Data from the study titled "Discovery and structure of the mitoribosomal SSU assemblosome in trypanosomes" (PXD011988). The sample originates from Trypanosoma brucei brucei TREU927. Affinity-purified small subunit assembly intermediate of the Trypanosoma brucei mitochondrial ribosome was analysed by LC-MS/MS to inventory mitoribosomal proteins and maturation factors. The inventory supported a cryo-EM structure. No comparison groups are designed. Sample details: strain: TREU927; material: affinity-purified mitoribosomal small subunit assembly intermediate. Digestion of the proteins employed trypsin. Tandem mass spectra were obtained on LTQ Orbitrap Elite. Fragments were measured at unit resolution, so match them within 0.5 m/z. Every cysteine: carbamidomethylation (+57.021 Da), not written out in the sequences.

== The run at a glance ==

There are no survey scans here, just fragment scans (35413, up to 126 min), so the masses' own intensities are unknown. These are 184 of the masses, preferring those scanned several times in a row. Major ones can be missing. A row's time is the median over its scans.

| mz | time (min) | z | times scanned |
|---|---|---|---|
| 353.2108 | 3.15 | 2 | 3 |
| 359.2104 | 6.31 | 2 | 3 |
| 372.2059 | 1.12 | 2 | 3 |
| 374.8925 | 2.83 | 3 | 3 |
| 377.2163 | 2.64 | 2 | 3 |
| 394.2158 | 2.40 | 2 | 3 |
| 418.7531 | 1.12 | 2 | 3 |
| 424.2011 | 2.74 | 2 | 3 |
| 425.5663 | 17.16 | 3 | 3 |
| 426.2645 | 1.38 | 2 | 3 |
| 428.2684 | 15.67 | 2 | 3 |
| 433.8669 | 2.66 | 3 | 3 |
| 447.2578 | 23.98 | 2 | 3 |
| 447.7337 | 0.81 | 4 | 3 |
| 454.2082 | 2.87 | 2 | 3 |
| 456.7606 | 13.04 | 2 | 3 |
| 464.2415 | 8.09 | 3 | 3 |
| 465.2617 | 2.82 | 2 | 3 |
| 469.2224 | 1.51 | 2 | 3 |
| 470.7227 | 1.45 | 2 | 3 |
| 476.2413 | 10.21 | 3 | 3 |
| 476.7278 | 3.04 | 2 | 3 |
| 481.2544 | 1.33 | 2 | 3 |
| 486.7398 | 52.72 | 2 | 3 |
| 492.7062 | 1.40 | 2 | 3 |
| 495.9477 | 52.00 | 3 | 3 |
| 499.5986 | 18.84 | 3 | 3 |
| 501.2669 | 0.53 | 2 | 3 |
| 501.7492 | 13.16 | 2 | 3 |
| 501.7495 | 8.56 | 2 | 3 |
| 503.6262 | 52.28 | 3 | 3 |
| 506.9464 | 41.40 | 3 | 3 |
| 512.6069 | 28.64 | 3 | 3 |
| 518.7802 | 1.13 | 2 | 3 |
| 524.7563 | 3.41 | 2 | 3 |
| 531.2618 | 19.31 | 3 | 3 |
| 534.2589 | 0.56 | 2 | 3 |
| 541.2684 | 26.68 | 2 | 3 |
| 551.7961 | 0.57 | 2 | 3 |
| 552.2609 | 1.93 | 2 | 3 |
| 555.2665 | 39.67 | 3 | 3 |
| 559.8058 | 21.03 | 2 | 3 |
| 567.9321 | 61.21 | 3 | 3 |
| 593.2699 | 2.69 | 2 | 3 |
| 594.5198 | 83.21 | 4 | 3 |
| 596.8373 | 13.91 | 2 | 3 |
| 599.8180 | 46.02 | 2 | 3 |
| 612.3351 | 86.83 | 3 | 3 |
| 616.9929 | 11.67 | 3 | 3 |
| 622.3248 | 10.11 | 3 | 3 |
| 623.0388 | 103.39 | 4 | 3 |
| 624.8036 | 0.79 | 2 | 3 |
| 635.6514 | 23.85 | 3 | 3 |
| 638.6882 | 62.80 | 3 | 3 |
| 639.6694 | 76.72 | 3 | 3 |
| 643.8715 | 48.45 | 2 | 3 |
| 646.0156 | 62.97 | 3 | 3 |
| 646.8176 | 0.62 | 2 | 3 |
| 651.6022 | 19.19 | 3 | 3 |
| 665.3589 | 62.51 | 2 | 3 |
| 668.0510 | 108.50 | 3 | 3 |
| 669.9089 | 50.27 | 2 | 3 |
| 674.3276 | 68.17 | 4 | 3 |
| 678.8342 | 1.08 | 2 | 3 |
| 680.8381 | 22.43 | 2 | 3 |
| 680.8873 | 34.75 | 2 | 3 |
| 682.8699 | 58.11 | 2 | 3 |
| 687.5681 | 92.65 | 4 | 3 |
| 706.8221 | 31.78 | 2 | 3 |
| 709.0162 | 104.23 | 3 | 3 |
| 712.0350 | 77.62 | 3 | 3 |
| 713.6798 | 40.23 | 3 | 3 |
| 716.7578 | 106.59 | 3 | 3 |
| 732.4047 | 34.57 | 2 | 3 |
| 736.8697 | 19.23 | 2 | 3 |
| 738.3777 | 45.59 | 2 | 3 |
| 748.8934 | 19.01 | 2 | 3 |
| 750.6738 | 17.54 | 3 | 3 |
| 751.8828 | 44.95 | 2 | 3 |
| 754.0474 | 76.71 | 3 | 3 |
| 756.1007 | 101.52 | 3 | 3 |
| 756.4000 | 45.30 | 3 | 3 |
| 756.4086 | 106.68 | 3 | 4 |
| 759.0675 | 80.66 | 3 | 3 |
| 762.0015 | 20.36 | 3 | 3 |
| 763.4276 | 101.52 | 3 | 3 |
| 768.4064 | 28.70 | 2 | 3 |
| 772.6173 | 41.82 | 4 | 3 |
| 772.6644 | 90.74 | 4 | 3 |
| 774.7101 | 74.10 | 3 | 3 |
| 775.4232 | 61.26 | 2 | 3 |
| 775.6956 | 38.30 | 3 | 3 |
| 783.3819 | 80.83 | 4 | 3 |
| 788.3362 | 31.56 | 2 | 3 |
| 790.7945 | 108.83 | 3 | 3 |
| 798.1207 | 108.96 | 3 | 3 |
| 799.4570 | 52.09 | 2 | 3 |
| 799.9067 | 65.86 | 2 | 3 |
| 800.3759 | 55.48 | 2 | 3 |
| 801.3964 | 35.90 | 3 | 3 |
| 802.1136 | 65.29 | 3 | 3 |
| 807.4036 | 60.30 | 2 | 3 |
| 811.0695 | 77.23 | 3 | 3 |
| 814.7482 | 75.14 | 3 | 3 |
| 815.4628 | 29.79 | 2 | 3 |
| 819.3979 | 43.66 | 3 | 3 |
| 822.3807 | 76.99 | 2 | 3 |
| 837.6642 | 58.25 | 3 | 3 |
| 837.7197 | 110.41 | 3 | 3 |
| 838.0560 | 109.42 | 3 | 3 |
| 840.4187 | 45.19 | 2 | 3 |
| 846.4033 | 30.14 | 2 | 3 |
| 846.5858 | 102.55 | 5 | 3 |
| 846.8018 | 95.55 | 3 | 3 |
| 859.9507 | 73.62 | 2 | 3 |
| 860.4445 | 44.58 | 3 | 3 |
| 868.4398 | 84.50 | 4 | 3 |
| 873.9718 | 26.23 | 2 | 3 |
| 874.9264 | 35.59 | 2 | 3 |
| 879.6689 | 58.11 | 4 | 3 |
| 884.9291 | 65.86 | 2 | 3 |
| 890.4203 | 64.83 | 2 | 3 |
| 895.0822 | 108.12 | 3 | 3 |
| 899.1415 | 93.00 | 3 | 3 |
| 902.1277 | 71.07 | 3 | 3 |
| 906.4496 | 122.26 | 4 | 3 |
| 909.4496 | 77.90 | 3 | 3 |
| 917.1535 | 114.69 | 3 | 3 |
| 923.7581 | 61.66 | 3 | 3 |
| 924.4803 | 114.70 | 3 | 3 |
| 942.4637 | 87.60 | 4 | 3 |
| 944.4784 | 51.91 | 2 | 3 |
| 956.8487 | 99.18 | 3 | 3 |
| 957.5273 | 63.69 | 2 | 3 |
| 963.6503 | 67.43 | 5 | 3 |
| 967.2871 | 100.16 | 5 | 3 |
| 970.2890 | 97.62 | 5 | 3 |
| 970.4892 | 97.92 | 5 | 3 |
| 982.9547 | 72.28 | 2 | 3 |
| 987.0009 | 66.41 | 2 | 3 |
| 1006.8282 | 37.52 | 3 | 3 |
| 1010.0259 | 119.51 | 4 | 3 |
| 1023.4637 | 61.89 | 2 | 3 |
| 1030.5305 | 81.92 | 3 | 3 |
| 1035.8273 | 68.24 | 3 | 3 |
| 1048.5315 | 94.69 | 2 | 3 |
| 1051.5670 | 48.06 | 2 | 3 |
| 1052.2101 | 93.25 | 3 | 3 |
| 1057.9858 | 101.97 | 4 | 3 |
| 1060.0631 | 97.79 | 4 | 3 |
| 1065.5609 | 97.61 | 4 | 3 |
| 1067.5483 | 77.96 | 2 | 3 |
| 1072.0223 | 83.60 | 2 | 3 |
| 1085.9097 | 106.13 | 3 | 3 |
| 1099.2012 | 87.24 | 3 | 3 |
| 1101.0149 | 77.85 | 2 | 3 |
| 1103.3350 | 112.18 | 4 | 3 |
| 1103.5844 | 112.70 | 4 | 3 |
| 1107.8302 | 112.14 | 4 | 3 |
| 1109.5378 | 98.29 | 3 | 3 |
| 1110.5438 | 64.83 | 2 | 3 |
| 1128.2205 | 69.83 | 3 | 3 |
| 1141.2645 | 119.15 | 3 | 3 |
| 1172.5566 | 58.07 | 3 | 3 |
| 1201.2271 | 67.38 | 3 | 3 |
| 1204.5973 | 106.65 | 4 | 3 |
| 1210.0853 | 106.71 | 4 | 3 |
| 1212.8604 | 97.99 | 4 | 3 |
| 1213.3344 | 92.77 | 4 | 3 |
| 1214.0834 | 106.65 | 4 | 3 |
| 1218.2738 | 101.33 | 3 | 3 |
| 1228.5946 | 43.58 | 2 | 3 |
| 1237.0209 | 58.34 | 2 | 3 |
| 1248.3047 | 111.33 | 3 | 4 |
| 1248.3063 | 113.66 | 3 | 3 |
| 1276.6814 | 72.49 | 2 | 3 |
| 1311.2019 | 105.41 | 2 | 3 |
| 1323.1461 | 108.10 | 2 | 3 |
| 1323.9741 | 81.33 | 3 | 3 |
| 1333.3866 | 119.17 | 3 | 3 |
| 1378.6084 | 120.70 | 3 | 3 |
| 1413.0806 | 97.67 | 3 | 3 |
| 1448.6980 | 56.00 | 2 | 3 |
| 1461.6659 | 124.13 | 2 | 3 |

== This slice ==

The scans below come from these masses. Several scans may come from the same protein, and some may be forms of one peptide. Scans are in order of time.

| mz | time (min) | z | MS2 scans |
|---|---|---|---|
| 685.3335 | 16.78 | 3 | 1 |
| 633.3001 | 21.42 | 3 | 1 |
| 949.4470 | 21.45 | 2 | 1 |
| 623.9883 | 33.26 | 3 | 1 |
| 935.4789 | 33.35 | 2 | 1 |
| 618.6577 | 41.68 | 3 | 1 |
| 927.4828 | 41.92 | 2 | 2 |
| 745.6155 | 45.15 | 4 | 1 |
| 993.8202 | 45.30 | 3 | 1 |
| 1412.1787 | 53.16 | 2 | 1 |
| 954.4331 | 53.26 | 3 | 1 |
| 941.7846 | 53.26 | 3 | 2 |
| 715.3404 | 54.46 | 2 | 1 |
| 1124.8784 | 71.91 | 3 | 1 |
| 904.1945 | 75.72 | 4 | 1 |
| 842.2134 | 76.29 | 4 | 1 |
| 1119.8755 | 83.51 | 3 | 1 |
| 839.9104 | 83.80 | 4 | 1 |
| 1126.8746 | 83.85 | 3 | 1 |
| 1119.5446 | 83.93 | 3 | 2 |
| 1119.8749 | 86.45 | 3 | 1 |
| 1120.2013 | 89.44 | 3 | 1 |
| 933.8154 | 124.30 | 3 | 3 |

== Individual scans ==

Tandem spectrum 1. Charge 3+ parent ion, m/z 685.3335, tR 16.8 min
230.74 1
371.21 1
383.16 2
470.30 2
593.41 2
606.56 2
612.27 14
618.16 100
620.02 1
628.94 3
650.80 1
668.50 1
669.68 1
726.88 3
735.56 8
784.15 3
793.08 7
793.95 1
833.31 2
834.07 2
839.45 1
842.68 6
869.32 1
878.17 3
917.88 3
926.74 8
Proposed sequence: SDPAVDNVAPLRDEDERR
Assignment confidence: confident
From: Uncharacterized protein (Tb07.13M20.300, Q57YB5)
Ions assigned:
| m/z | ion |
|---|---|
| 618.16 | y16^3 or b12^2 |
| 612.27 | y16-18^3 |
| 926.74 | y16^2 |
| 735.56 | y12^2 |
| 793.08 | y13^2 |
| 842.68 | y14^2 |
| 784.15 | y13-18^2 |
| 878.17 | y15^2 |
| 628.94 | y10^2 |
| 593.41 | y9^2 |

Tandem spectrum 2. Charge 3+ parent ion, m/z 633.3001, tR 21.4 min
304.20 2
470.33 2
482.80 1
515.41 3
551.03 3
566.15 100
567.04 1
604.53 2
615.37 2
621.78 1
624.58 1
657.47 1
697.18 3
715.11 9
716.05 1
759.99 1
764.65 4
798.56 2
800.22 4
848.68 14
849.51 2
Against scan 1, this peptide measures about 156.10 Da lighter. Moved by the same mass, divided by the ion's charge: that scan's y9^2 to 515.41 (y8^2 here), y10^2 to 551.03 (y9^2 here), y13^2 to 715.11 (y12^2 here), y14^2 to 764.65 (y13^2 here), y15^2 to 800.22 (y14^2 here).
Proposed sequence: SDPAVDNVAPLRDEDER
Assignment confidence: confident
From: Uncharacterized protein (Tb07.13M20.300, Q57YB5)
Ions assigned:
| m/z | ion |
|---|---|
| 566.15 | y15^3 |
| 848.68 | y15^2 |
| 715.11 | y12^2 |
| 764.65 | y13^2 |
| 800.22 | y14^2 |
| 515.41 | y8^2 |
| 551.03 | y9^2 |
| 304.20 | y2 |

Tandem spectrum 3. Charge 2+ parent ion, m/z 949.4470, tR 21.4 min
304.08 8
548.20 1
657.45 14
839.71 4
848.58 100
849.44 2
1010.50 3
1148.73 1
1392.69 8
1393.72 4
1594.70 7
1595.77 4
Proposed sequence: SDPAVDNVAPLRDEDER
Assignment confidence: probable
From: Uncharacterized protein (Tb07.13M20.300, Q57YB5)
Ions assigned:
| m/z | ion |
|---|---|
| 848.58 | y15^2 |
| 657.45 | y11^2 |
| 304.08 | y2 |
| 1594.70 | b15 |
| 839.71 | y15-18^2 |
| 1595.77 | b15 iso1 |
| 548.20 | y4 |

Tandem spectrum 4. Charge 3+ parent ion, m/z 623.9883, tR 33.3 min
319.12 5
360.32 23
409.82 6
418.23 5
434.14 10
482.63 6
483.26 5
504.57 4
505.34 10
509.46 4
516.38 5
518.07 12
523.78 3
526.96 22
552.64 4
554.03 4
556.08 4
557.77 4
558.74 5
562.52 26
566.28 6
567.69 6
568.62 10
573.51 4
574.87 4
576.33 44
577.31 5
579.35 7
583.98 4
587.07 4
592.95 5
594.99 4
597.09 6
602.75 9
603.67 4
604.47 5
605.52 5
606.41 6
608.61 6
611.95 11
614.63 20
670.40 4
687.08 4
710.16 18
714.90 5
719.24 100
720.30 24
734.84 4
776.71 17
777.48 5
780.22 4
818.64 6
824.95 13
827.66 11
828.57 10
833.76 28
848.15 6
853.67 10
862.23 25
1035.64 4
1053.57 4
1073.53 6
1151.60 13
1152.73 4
Proposed sequence: FGNDPVLHTAVPTM(ox)LGGK
Assignment confidence: probable
From: Uncharacterized protein (Tb07.13M20.300, Q57YB5)
Ions assigned:
| m/z | ion |
|---|---|
| 719.24 | y7 or y14^2 |
| 576.33 | b11^2 |
| 833.76 | y16^2 or b16^2 |
| 862.23 | y17^2 or b17^2 |
| 360.32 | y7^2 |
| 526.96 | b10^2 |
| 710.16 | y14-18^2 |
| 776.71 | y15^2 |
| 1151.60 | b11 |
| 518.07 | y15^3 or b10-18^2 |
| 611.95 | y12-18^2 |
| 434.14 | b4 |
| 319.12 | b3 |
| 670.40 | y13^2 |
| 1152.73 | b11 iso1 |

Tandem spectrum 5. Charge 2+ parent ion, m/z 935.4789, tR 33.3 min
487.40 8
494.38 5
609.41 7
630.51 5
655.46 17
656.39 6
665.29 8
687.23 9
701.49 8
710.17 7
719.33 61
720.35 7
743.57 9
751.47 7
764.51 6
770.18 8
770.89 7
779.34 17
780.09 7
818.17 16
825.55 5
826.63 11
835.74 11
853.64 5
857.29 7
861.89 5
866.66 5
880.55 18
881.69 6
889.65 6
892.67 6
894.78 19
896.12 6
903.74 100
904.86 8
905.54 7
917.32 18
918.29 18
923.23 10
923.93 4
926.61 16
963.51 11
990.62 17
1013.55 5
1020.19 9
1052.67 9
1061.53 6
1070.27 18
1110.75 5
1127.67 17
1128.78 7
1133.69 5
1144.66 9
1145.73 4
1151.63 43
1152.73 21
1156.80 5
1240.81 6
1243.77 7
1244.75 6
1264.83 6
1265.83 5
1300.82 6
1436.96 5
Proposed sequence: FGNDPVLHTAVPTM(ox)LGGK
Assignment confidence: probable
From: Uncharacterized protein (Tb07.13M20.300, Q57YB5)
Ions assigned:
| m/z | ion |
|---|---|
| 719.33 | y7 |
| 1151.63 | b11 |
| 1152.73 | b11 iso1 |
| 880.55 | b8 |
| 1127.67 | y11 |
| 990.62 | y10 |
| 926.61 | parent-18^2 |
| 963.51 | b9-18 |
| 743.57 | b7 |
| 1052.67 | b10 |
| 701.49 | y7-18 |
| 1128.78 | y11 iso1 |
| 720.35 | y7 iso1 |
| 889.65 | y9 |
| 1240.81 | y12 |
| 881.69 | b8 iso1 |
| 1110.75 | y11-17 |
| 1436.96 | y14 |
| 1133.69 | b11-18 |
| 630.51 | b6 |

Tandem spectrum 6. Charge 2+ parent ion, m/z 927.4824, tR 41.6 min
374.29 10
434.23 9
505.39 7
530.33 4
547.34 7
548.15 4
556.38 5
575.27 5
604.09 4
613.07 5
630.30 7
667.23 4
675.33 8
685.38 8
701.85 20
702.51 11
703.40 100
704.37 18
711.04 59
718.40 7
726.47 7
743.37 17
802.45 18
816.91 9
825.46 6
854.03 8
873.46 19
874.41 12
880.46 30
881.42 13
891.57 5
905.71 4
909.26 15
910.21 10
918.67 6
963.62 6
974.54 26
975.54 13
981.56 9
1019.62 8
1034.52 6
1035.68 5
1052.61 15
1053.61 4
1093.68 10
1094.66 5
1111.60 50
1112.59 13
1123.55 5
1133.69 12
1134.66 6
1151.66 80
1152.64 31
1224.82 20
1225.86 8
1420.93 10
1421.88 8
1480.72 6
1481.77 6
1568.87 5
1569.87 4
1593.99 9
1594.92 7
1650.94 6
Relative to scan 5, this peptide measures about 15.99 Da lighter. Recurring here: scan 5's b6, b7, b8, b10 and b11. Moved by the same mass: scan 5's y7 to 703.40, y9 to 873.46, y10 to 974.54, y11 to 1111.60, y12 to 1224.82.
Proposed sequence: FGNDPVLHTAVPTMLGGK
Assignment confidence: confident
From: Uncharacterized protein (Tb07.13M20.300, Q57YB5)
Ions assigned:
| m/z | ion |
|---|---|
| 703.40 | y7 |
| 1151.66 | b11 |
| 711.04 | y14^2 |
| 1111.60 | y11 |
| 1152.64 | b11 iso1 |
| 880.46 | b8 |
| 974.54 | y10 |
| 1224.82 | y12 |
| 873.46 | y9 |
| 802.45 | y8 |
| 704.37 | y7 iso1 |
| 743.37 | b7 |
| 1052.61 | b10 |
| 975.54 | y10 iso1 |
| 1112.59 | y11 iso1 |
| 881.42 | b8 iso1 |
| 874.41 | y9 iso1 |
| 1133.69 | b11-18 |
| 1420.93 | y14 |
| 1093.68 | y11-18 |
| 374.29 | y4 |
| 434.23 | b4 |
| 981.56 | b9 |
| 685.38 | y7-18 |
| 675.33 | b13^2 |
| 1225.86 | y12 iso1 |
| 854.03 | y17^2 |
| 1421.88 | y14 iso1 |
| 547.34 | y11-18^2 |
| 726.47 | b7-17 |
| 505.39 | y5 |
| 630.30 | b6 |
| 1034.52 | b10-18 |
| 918.67 | parent-18^2 |
| 1481.77 | b14 iso1 |
| 963.62 | b9-18 |
| 1480.72 | b14 |
| 825.46 | y16^2 |
| 1650.94 | b16 |
| 613.07 | y12^2 |
| 556.38 | y11^2 |
| 1035.68 | b10-18 iso1 |
| 1123.55 | a11 |
| 1053.61 | b10 iso1 |

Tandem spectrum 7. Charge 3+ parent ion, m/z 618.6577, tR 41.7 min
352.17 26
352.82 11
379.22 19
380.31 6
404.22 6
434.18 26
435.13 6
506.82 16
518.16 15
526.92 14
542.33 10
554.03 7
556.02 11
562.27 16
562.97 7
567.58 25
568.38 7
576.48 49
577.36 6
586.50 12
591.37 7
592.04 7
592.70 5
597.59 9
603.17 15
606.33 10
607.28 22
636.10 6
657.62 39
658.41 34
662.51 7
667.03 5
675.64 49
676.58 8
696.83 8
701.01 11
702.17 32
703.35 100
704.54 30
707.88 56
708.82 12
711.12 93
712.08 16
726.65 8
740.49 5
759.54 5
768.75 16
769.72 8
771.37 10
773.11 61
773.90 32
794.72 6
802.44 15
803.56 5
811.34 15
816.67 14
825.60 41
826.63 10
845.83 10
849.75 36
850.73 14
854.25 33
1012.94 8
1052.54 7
Same neutral mass as scan 6, at another charge and at about the same time. The peaks in common include scan 6's b4, b10, b13^2, y7, y8, y14^2 and y16^2.
Proposed sequence: FGNDPVLHTAVPTMLGGK
Assignment confidence: confident
From: Uncharacterized protein (Tb07.13M20.300, Q57YB5)
Ions assigned:
| m/z | ion |
|---|---|
| 703.35 | y7 |
| 711.12 | y14^2 |
| 675.64 | b13^2 |
| 576.48 | b11^2 |
| 825.60 | y16^2 |
| 854.25 | y17^2 or b17^2 |
| 704.54 | y7 iso1 |
| 352.17 | y7^2 |
| 434.18 | b4 |
| 768.75 | y15^2 |
| 802.44 | y8 |
| 526.92 | b10^2 |
| 606.33 | y6 |
| 1052.54 | b10 |
| 662.51 | y13^2 |
| 435.13 | b4 iso1 |
| 803.56 | y8 iso1 |
| 759.54 | y15-18^2 |

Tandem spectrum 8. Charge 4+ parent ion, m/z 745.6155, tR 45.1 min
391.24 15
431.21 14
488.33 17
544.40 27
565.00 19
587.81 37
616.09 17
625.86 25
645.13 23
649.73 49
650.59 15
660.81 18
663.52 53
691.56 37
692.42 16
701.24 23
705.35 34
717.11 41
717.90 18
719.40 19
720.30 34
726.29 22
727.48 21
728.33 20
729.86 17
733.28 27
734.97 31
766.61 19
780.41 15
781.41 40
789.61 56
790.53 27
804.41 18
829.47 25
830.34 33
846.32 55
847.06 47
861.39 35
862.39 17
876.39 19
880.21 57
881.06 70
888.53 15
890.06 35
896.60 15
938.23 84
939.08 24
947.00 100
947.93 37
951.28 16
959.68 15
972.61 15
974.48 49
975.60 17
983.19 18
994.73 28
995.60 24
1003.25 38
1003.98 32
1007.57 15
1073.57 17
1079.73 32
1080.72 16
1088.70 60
Proposed sequence: RTVANYVGLINSPEVFDDESDRPETR
Assignment confidence: probable
From: Uncharacterized protein (Tb07.13M20.300, Q57YB5)
Ions assigned:
| m/z | ion |
|---|---|
| 947.00 | y16^2 |
| 881.06 | b16^2 |
| 1088.70 | y19^2 |
| 846.32 | y14^2 |
| 974.48 | b9 |
| 1003.25 | y17^2 |
| 861.39 | b8 |
| 890.06 | y15^2 |
| 705.35 | b6 |
| 733.28 | y12^2 |
| 544.40 | b10^2 |
| 645.13 | b12^2 |
| 726.29 | y19^3 |
| 804.41 | b7 |
| 862.39 | b8 iso1 |
| 975.60 | b9 iso1 |
| 431.21 | b8^2 or y7^2 |

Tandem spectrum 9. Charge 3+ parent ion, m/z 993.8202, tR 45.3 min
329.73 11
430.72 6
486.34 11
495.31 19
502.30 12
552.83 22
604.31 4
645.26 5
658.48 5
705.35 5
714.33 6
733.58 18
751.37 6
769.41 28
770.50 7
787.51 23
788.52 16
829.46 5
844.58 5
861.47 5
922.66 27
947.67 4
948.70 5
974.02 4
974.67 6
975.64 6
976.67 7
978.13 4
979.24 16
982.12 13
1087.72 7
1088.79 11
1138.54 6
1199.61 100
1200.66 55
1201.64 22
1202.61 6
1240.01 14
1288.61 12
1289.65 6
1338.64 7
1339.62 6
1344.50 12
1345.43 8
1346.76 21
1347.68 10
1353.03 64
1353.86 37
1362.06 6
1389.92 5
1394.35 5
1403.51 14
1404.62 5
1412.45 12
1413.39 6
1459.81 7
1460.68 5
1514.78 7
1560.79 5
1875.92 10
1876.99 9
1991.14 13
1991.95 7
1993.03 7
Same neutral mass as scan 8, at another charge and at about the same time. Recurring here: that scan's b6, b8, b9, y12^2 and y19^2.
Proposed sequence: RTVANYVGLINSPEVFDDESDRPETR
Assignment confidence: confident
From: Uncharacterized protein (Tb07.13M20.300, Q57YB5)
Ions assigned:
| m/z | ion |
|---|---|
| 1353.03 | b24^2 |
| 787.51 | b7-17 |
| 552.83 | y9^2 |
| 495.31 | y8^2 |
| 733.58 | y12^2 |
| 1240.01 | b22^2 |
| 1403.51 | b25^2 or y25-18^2 |
| 1991.14 | b18 |
| 502.30 | y4 |
| 1288.61 | b12 |
| 1412.45 | y25^2 |
| 1088.79 | y19^2 |
| 329.73 | y5^2 |
| 1875.92 | b17 |
| 1876.99 | b17 iso1 |
| 1087.72 | b10 |
| 1991.95 | b18 iso1 |
| 1514.78 | b14 |
| 1138.54 | y20^2 |
| 1289.65 | b12 iso1 |
| 430.72 | y7^2 |
| 974.67 | b9 |
| 1394.35 | b25-18^2 |
| 658.48 | y5 |
| 861.47 | b8 |
| 844.58 | b8-17 |
| 705.35 | b6 |

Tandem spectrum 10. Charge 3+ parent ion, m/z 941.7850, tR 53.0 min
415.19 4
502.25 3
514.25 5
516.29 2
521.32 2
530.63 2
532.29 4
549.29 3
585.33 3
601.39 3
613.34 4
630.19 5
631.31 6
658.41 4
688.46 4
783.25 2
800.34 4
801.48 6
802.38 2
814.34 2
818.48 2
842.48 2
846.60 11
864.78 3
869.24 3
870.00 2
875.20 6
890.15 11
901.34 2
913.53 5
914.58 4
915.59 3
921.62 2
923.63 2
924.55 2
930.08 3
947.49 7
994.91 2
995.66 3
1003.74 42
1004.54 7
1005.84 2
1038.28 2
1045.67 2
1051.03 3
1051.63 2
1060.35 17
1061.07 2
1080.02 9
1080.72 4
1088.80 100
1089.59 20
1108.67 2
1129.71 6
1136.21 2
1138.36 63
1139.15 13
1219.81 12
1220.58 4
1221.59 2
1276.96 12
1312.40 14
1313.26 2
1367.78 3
Against scan 8, the neutral mass is about 156.10 Da lighter. The peaks in common include scan 8's y14^2, y15^2, y17^2 and y19^2. Moved by the same mass: that scan's b6 to 549.29 (b5 here), b9 to 818.48 (b8 here).
Proposed sequence: TVANYVGLINSPEVFDDESDRPETR
Assignment confidence: probable
From: Uncharacterized protein (Tb07.13M20.300, Q57YB5)
Ions assigned:
| m/z | ion |
|---|---|
| 1088.80 | y19^2 |
| 1138.36 | y20^2 |
| 1003.74 | y17^2 |
| 1060.35 | y18^2 |
| 1312.40 | y23^2 |
| 1276.96 | y22^2 |
| 1219.81 | y21^2 |
| 846.60 | y14^2 |
| 890.15 | y15^2 |
| 631.31 | b6-17 |
| 801.48 | b8-17 |
| 913.53 | b9-18 |
| 658.41 | y5 |
| 800.34 | b8-18 |
| 502.25 | y4 |
| 549.29 | b5 |
| 818.48 | b8 |
| 802.38 | b8-17 iso1 |

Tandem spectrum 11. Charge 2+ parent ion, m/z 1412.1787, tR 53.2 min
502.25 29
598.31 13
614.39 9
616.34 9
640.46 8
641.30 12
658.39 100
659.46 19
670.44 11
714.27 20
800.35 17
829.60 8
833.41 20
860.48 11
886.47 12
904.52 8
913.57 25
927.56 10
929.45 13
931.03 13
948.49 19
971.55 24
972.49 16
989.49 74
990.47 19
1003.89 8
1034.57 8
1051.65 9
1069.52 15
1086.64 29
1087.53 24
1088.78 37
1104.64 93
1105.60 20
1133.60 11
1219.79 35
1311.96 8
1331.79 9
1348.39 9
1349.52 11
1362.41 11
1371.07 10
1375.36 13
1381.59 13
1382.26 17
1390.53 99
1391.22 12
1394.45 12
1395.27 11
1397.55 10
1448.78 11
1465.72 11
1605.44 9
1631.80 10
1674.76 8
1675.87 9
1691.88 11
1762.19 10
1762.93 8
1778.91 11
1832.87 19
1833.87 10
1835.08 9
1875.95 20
The same neutral mass as scan 10, at another charge and at about the same time. Shared peaks include that scan's y4, y5, y19^2 and y21^2.
Proposed sequence: TVANYVGLINSPEVFDDESDRPETR
Assignment confidence: confident
From: Uncharacterized protein (Tb07.13M20.300, Q57YB5)
Ions assigned:
| m/z | ion |
|---|---|
| 658.39 | y5 |
| 1104.64 | y9 or a11 |
| 989.49 | y8 |
| 1088.78 | y19^2 |
| 1219.79 | y21^2 |
| 502.25 | y4 |
| 913.57 | b9-18 |
| 971.55 | y8-18 |
| 659.46 | y5 iso1 |
| 990.47 | y8 iso1 |
| 800.35 | b8-18 |
| 641.30 | y5-17 |
| 860.48 | y7 |
| 1691.88 | y14 or a16 |
| 1349.52 | y11-17 |
| 1465.72 | y12 |
| 1778.91 | y15 |
| 1675.87 | y14-17 iso1 |
| 1674.76 | y14-17 |
| 640.46 | y5-18 |

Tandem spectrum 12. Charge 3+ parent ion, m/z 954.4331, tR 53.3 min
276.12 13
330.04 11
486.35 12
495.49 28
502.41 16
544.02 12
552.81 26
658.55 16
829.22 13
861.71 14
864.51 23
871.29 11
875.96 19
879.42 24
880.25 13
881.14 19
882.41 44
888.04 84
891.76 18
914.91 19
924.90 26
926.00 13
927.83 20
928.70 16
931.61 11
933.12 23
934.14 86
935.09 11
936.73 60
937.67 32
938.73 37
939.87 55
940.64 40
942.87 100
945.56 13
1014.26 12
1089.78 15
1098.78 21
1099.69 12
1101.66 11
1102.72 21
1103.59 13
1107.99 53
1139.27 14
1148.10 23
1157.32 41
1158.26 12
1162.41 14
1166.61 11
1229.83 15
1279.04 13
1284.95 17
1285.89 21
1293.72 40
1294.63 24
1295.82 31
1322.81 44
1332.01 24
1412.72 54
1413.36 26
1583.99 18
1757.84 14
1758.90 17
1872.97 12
Proposed sequence: no peptide assigned

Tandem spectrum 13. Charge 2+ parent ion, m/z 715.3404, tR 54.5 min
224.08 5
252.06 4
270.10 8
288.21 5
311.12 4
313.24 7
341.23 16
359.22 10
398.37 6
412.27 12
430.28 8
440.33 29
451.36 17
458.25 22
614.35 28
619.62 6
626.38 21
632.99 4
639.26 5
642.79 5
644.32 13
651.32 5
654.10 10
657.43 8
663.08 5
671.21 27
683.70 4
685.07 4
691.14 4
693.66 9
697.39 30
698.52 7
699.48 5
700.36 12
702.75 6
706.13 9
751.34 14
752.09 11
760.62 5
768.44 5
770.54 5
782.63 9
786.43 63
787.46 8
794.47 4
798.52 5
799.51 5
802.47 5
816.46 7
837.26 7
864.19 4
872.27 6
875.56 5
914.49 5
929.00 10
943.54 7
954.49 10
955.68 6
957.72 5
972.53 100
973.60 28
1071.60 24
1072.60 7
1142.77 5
Proposed sequence: ESAAVWATYFER
Assignment confidence: confident
From: Uncharacterized protein (Tb07.13M20.300, Q57YB5)
Ions assigned:
| m/z | ion |
|---|---|
| 972.53 | y7 |
| 786.43 | y6 |
| 697.39 | b7-18 or y5-18 |
| 440.33 | b5-18 |
| 614.35 | y4 |
| 973.60 | y7 iso1 |
| 1071.60 | y8 |
| 458.25 | b5 |
| 626.38 | b6-18 |
| 451.36 | y3 |
| 341.23 | b4-18 |
| 644.32 | b6 |
| 954.49 | y7-18 |
| 359.22 | b4 |
| 787.46 | y6 iso1 |
| 270.10 | b3-18 |
| 430.28 | a5 |
| 1072.60 | y8 iso1 |
| 816.46 | b8 |
| 955.68 | y7-18 iso1 |
| 288.21 | b3 |
| 768.44 | y6-18 |
| 798.52 | b8-18 |

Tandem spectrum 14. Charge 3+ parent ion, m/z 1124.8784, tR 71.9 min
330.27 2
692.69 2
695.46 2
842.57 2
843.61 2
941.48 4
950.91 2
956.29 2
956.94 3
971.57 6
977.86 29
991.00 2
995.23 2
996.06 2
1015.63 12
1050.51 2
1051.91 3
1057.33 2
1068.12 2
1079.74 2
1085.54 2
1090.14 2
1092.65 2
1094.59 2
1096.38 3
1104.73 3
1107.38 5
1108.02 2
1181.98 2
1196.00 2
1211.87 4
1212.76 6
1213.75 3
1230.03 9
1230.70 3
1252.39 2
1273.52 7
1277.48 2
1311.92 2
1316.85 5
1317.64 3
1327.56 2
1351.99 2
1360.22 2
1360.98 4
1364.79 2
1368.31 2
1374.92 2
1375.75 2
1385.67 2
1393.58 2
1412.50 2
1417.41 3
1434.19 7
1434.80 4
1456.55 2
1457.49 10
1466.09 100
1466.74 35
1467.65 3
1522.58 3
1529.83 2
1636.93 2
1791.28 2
Proposed sequence: ESLLPNSSSPFAYVEDYM(ox)GTNLVFGSPVHAK
Assignment confidence: probable
From: Uncharacterized protein (Tb07.13M20.300, Q57YB5)
Ions assigned:
| m/z | ion |
|---|---|
| 1466.09 | y27^2 |
| 977.86 | y27^3 |
| 1457.49 | y27-17^2 |
| 1230.03 | y22^2 |
| 1316.85 | y24^2 |
| 1107.38 | y20^2 |
| 1230.70 | b12 |
| 1522.58 | y28^2 |
| 1417.41 | y26^2 |
| 842.57 | y8 |
| 1393.58 | b13 |

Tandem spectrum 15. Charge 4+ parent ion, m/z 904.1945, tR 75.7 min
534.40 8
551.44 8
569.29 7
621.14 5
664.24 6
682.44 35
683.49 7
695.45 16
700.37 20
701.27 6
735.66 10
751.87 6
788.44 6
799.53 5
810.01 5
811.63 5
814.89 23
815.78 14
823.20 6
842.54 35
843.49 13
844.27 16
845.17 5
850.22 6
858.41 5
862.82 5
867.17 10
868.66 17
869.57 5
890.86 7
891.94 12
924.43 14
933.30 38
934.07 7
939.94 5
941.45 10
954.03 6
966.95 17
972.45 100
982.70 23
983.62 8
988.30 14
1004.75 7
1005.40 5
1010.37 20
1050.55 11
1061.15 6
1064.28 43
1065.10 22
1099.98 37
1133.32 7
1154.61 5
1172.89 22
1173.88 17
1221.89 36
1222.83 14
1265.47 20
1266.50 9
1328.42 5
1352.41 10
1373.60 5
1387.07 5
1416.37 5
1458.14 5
Proposed sequence: EKESLLPNSSSPFAYVEDYMGTNLVFGSPVHAK
Assignment confidence: confident
From: Uncharacterized protein (Tb07.13M20.300, Q57YB5)
Ions assigned:
| m/z | ion |
|---|---|
| 972.45 | y27^3 |
| 1064.28 | y19^2 |
| 933.30 | y17^2 |
| 1099.98 | y20^2 |
| 1221.89 | y22^2 |
| 842.54 | y8 |
| 682.44 | b6-18 |
| 814.89 | y22^3 |
| 982.70 | y18^2 |
| 1265.47 | y23^2 |
| 700.37 | b6 |
| 868.66 | y16^2 |
| 695.45 | y7 |
| 843.49 | y8 iso1 |
| 1352.41 | y25^2 |
| 941.45 | y9 |
| 551.44 | y5 |
| 569.29 | b5-18 |
| 701.27 | b6 iso1 |
| 1154.61 | b11-18 |

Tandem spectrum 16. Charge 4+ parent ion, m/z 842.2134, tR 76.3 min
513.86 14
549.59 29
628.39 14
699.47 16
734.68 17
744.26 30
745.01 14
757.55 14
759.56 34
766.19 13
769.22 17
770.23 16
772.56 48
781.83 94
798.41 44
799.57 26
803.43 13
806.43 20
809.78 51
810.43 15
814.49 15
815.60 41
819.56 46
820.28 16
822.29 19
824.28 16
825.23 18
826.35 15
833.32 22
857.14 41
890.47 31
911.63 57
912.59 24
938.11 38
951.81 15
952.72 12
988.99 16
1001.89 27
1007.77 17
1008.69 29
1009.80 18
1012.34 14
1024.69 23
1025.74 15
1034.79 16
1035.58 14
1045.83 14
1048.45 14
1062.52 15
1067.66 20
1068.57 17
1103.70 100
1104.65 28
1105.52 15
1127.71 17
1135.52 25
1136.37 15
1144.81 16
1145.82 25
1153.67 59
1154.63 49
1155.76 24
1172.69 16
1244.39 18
Proposed sequence: not identified

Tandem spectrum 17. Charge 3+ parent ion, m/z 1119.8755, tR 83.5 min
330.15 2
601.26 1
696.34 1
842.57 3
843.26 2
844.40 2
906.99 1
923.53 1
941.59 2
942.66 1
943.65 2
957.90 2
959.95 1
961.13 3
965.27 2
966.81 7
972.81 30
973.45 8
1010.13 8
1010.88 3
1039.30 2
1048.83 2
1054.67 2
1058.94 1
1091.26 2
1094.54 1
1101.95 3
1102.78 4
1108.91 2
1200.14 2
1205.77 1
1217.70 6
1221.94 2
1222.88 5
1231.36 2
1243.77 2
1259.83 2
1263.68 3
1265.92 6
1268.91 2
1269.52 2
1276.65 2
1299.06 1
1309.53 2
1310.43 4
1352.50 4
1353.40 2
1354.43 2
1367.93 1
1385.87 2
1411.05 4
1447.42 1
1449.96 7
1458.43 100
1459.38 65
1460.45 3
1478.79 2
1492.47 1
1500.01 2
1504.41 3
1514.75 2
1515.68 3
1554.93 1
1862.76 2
Proposed sequence: ESLLPN(deam)SSSPFAYVEDYMGTNLVFGSPVHAK
Assignment confidence: unlikely
Alternative assignments: ESLLPNSSSPFAYVEDYMGTN(deam)LVFGSPVHAK [unlikely]
From: Uncharacterized protein (Tb07.13M20.300, Q57YB5), if the peptide is right
Ions assigned (top candidate):
| m/z | ion |
|---|---|
| 1458.43 | y27^2 |
| 972.81 | y27^3 |
| 1010.13 | y28^3 |
| 973.45 | y18-18^2 |
| 842.57 | y8 |
| 1054.67 | y10 |
| 1514.75 | y28^2 |
| 1221.94 | y22^2 |

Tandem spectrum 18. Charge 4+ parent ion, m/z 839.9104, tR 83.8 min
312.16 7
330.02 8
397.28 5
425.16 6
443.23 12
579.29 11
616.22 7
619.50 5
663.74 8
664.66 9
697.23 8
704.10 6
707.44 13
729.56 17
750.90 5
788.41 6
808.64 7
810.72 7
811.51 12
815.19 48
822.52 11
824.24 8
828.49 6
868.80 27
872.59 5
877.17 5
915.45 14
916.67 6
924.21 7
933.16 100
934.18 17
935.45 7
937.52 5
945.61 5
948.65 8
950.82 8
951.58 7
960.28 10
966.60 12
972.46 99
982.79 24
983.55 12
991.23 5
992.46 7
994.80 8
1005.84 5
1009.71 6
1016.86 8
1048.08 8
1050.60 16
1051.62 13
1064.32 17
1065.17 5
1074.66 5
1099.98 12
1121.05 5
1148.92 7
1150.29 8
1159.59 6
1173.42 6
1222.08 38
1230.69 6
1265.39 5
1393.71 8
Against scan 14, this peptide measures about 16.00 Da lighter. Recurring here: scan 14's b12 and b13. Moved by the same mass, divided by the ion's charge: scan 14's y22^2 to 1222.08, y27^3 to 972.46.
Proposed sequence: ESLLPNSSSPFAYVEDYMGTNLVFGSPVHAK
Assignment confidence: probable
From: Uncharacterized protein (Tb07.13M20.300, Q57YB5)
Ions assigned:
| m/z | ion |
|---|---|
| 933.16 | y17^2 |
| 972.46 | y27^3 |
| 815.19 | y22^3 |
| 1222.08 | y22^2 |
| 868.80 | y16^2 or b16^2 |
| 982.79 | y18^2 |
| 1064.32 | y19^2 |
| 729.56 | y14^2 |
| 915.45 | b9 |
| 443.23 | b4 |
| 1099.98 | y20^2 |
| 579.29 | y16^3 |
| 663.74 | y13^2 |
| 330.02 | b3 |
| 1393.71 | b13 |
| 312.16 | b3-18 |
| 425.16 | b4-18 |
| 1230.69 | b12 |
| 1159.59 | b11 |
| 828.49 | b8 |
| 1265.39 | y23^2 |

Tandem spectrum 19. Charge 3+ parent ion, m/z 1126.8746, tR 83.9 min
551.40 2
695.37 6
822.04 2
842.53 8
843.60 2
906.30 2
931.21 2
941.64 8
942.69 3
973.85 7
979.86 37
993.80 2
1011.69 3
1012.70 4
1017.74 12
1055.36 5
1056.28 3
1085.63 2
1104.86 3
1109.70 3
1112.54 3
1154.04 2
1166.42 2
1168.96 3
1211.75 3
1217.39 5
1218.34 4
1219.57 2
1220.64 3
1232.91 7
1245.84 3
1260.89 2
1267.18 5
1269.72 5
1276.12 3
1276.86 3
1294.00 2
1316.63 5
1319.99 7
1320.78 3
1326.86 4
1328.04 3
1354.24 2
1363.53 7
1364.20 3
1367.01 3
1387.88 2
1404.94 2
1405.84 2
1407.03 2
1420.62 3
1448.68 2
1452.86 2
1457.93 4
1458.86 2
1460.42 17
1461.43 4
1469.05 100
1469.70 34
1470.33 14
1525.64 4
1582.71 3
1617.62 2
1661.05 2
Relative to scan 18, the neutral mass is about 21.99 Da heavier. Shifted by that mass, divided by the ion's charge: scan 18's y18^2 to 993.80, y22^2 to 1232.91, y27^3 to 979.86.
Proposed sequence: ESLLPNSSSPFAYVEDYMGTNLVFGSPVHAK, carrying a sodium ion in place of a proton (+21.982 Da) at an undetermined site
Assignment confidence: probable
From: Uncharacterized protein (Tb07.13M20.300, Q57YB5)
Ions assigned:
| m/z | ion |
|---|---|
| 1469.05 | y27^2 |
| 979.86 | y27^3 |
| 842.53 | y8 |
| 941.64 | y9 |
| 1232.91 | y22^2 |
| 695.37 | y7 |
| 1269.72 | y12 |
| 1012.70 | b10 |
| 1326.86 | y13 |
| 1457.93 | y14 |
| 942.69 | y9 iso1 |
| 1328.04 | y13 iso1 |
| 843.60 | y8 iso1 |
| 551.40 | y5 |
| 1458.86 | y14 iso1 |
| 993.80 | y18^2 |

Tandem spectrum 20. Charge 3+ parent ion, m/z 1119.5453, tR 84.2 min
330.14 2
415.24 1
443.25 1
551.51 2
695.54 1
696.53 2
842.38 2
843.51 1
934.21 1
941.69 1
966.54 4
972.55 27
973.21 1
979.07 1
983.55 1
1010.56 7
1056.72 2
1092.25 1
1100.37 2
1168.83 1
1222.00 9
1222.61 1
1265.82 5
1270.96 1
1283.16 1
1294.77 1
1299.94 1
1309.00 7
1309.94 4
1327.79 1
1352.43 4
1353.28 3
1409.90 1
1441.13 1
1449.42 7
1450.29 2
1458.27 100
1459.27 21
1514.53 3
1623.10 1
Same neutral mass as scan 18, at another charge and at about the same time. The peaks in common include that scan's b3, y22^2 and y27^3.
Proposed sequence: ESLLPNSSSPFAYVEDYMGTNLVFGSPVHAK
Assignment confidence: probable
From: Uncharacterized protein (Tb07.13M20.300, Q57YB5)
Ions assigned:
| m/z | ion |
|---|---|
| 972.55 | y27^3 |
| 1222.00 | y22^2 |
| 1309.00 | y24^2 |
| 1352.43 | y25^2 |
| 1514.53 | y28^2 |
| 330.14 | b3 |

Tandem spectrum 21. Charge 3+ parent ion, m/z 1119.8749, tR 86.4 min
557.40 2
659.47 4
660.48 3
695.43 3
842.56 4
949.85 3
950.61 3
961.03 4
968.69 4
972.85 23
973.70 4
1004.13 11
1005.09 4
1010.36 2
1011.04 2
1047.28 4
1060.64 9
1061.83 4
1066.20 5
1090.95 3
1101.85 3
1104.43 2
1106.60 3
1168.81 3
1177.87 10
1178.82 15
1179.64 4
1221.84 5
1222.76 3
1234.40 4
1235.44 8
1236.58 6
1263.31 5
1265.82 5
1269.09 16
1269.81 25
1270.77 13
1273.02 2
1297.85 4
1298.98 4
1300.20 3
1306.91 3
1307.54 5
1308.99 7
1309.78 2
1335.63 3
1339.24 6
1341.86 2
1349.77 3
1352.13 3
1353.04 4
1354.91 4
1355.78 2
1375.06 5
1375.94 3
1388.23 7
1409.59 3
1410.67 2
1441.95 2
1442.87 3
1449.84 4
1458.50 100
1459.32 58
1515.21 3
Proposed sequence: ESLLPN(deam)SSSPFAYVEDYMGTNLVFGSPVHAK
Assignment confidence: possible
Alternative assignments: ESLLPNSSSPFAYVEDYMGTNLVFGSPVHAK isolated at M+1 [unlikely]; ESLLPNSSSPFAYVEDYMGTN(deam)LVFGSPVHAK [unlikely]
From: Uncharacterized protein (Tb07.13M20.300, Q57YB5), if the peptide is right
Ions assigned (top candidate):
| m/z | ion |
|---|---|
| 1458.50 | y27^2 |
| 1269.81 | y12 |
| 972.85 | y27^3 |
| 1270.77 | y12 iso1 |
| 1221.84 | y22^2 |
| 842.56 | y8 |
| 695.43 | y7 |

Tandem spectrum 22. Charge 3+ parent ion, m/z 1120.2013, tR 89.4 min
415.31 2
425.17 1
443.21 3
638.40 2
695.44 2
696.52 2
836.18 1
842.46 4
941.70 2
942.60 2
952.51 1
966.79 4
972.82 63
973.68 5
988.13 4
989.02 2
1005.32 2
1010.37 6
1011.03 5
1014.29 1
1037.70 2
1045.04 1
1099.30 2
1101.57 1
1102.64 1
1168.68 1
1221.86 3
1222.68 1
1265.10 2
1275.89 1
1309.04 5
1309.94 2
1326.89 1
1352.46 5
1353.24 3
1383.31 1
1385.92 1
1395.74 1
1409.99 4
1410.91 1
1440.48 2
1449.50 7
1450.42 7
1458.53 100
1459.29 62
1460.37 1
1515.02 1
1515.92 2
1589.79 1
Proposed sequence: ESLLPN(deam)SSSPFAYVEDYMGTNLVFGSPVHAK isolated at M+1
Assignment confidence: probable
From: Uncharacterized protein (Tb07.13M20.300, Q57YB5)
Ions assigned:
| m/z | ion |
|---|---|
| 1458.53 | y27^2 |
| 972.82 | y27^3 |
| 1010.37 | y28^3 |
| 1352.46 | y25^2 |
| 842.46 | y8 |
| 1409.99 | y26^2 |
| 443.21 | b4 |
| 1221.86 | y22^2 |
| 1037.70 | y10-17 |
| 941.70 | y9 |
| 695.44 | y7 |
| 942.60 | y9 iso1 |

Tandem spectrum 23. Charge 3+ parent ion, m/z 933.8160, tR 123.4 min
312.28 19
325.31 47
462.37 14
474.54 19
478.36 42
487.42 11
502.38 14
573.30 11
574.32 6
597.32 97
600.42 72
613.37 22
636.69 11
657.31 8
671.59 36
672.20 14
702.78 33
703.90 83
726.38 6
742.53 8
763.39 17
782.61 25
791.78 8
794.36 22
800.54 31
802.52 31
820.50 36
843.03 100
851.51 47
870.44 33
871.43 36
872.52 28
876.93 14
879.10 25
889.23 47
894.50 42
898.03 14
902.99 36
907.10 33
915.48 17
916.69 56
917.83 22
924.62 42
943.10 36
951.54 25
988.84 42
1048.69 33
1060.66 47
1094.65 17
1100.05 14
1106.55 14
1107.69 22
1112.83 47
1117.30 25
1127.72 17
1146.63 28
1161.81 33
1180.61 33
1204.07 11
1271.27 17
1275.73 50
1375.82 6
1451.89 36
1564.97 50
Proposed sequence: none found

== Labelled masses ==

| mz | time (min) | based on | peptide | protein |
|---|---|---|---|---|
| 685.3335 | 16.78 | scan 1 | SDPAVDNVAPLRDEDERR | Tb07.13M20.300 |
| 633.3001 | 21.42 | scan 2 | SDPAVDNVAPLRDEDER | Tb07.13M20.300 |
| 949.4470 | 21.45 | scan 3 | SDPAVDNVAPLRDEDER | Tb07.13M20.300 |
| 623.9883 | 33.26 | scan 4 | FGNDPVLHTAVPTM(ox)LGGK | Tb07.13M20.300 |
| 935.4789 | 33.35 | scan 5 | FGNDPVLHTAVPTM(ox)LGGK | Tb07.13M20.300 |
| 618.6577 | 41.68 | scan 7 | FGNDPVLHTAVPTMLGGK | Tb07.13M20.300 |
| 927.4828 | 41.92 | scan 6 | FGNDPVLHTAVPTMLGGK | Tb07.13M20.300 |
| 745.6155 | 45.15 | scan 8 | RTVANYVGLINSPEVFDDESDRPETR | Tb07.13M20.300 |
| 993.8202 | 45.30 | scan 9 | RTVANYVGLINSPEVFDDESDRPETR | Tb07.13M20.300 |
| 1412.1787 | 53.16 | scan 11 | TVANYVGLINSPEVFDDESDRPETR | Tb07.13M20.300 |
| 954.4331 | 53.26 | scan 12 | no label | - |
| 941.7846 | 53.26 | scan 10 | TVANYVGLINSPEVFDDESDRPETR | Tb07.13M20.300 |
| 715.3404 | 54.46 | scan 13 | ESAAVWATYFER | Tb07.13M20.300 |
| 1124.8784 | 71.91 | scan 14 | ESLLPNSSSPFAYVEDYM(ox)GTNLVFGSPVHAK | Tb07.13M20.300 |
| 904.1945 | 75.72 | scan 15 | EKESLLPNSSSPFAYVEDYMGTNLVFGSPVHAK | Tb07.13M20.300 |
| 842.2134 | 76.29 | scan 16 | no label | - |
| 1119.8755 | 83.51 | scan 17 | ESLLPN(deam)SSSPFAYVEDYMGTNLVFGSPVHAK (only a guess) | Tb07.13M20.300, if the peptide is right |
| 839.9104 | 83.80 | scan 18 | ESLLPNSSSPFAYVEDYMGTNLVFGSPVHAK | Tb07.13M20.300 |
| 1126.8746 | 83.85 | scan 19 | ESLLPNSSSPFAYVEDYMGTNLVFGSPVHAK with a sodium ion in place of a proton (+21.982 Da); the site is not settled | Tb07.13M20.300 |
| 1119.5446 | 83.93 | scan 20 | ESLLPNSSSPFAYVEDYMGTNLVFGSPVHAK | Tb07.13M20.300 |
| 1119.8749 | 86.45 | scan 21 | ESLLPN(deam)SSSPFAYVEDYMGTNLVFGSPVHAK (only a guess) | Tb07.13M20.300, if the peptide is right |
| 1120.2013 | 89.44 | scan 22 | ESLLPN(deam)SSSPFAYVEDYMGTNLVFGSPVHAK isolated at M+1 | Tb07.13M20.300 |
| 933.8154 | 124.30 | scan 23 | no label | - |

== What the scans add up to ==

- Scans 1, 2, 3, 4, 5, 6, 7, 8, 9, 10, 11, 13, 14, 15, 18, 19, 20 and 22: 8 peptides of Uncharacterized protein (Tb07.13M20.300, Q57YB5). These scans cover residues 35-52, 74-91, 98-142 and 153-178 of its 1165 residues. Scans 17 and 21 may belong here too.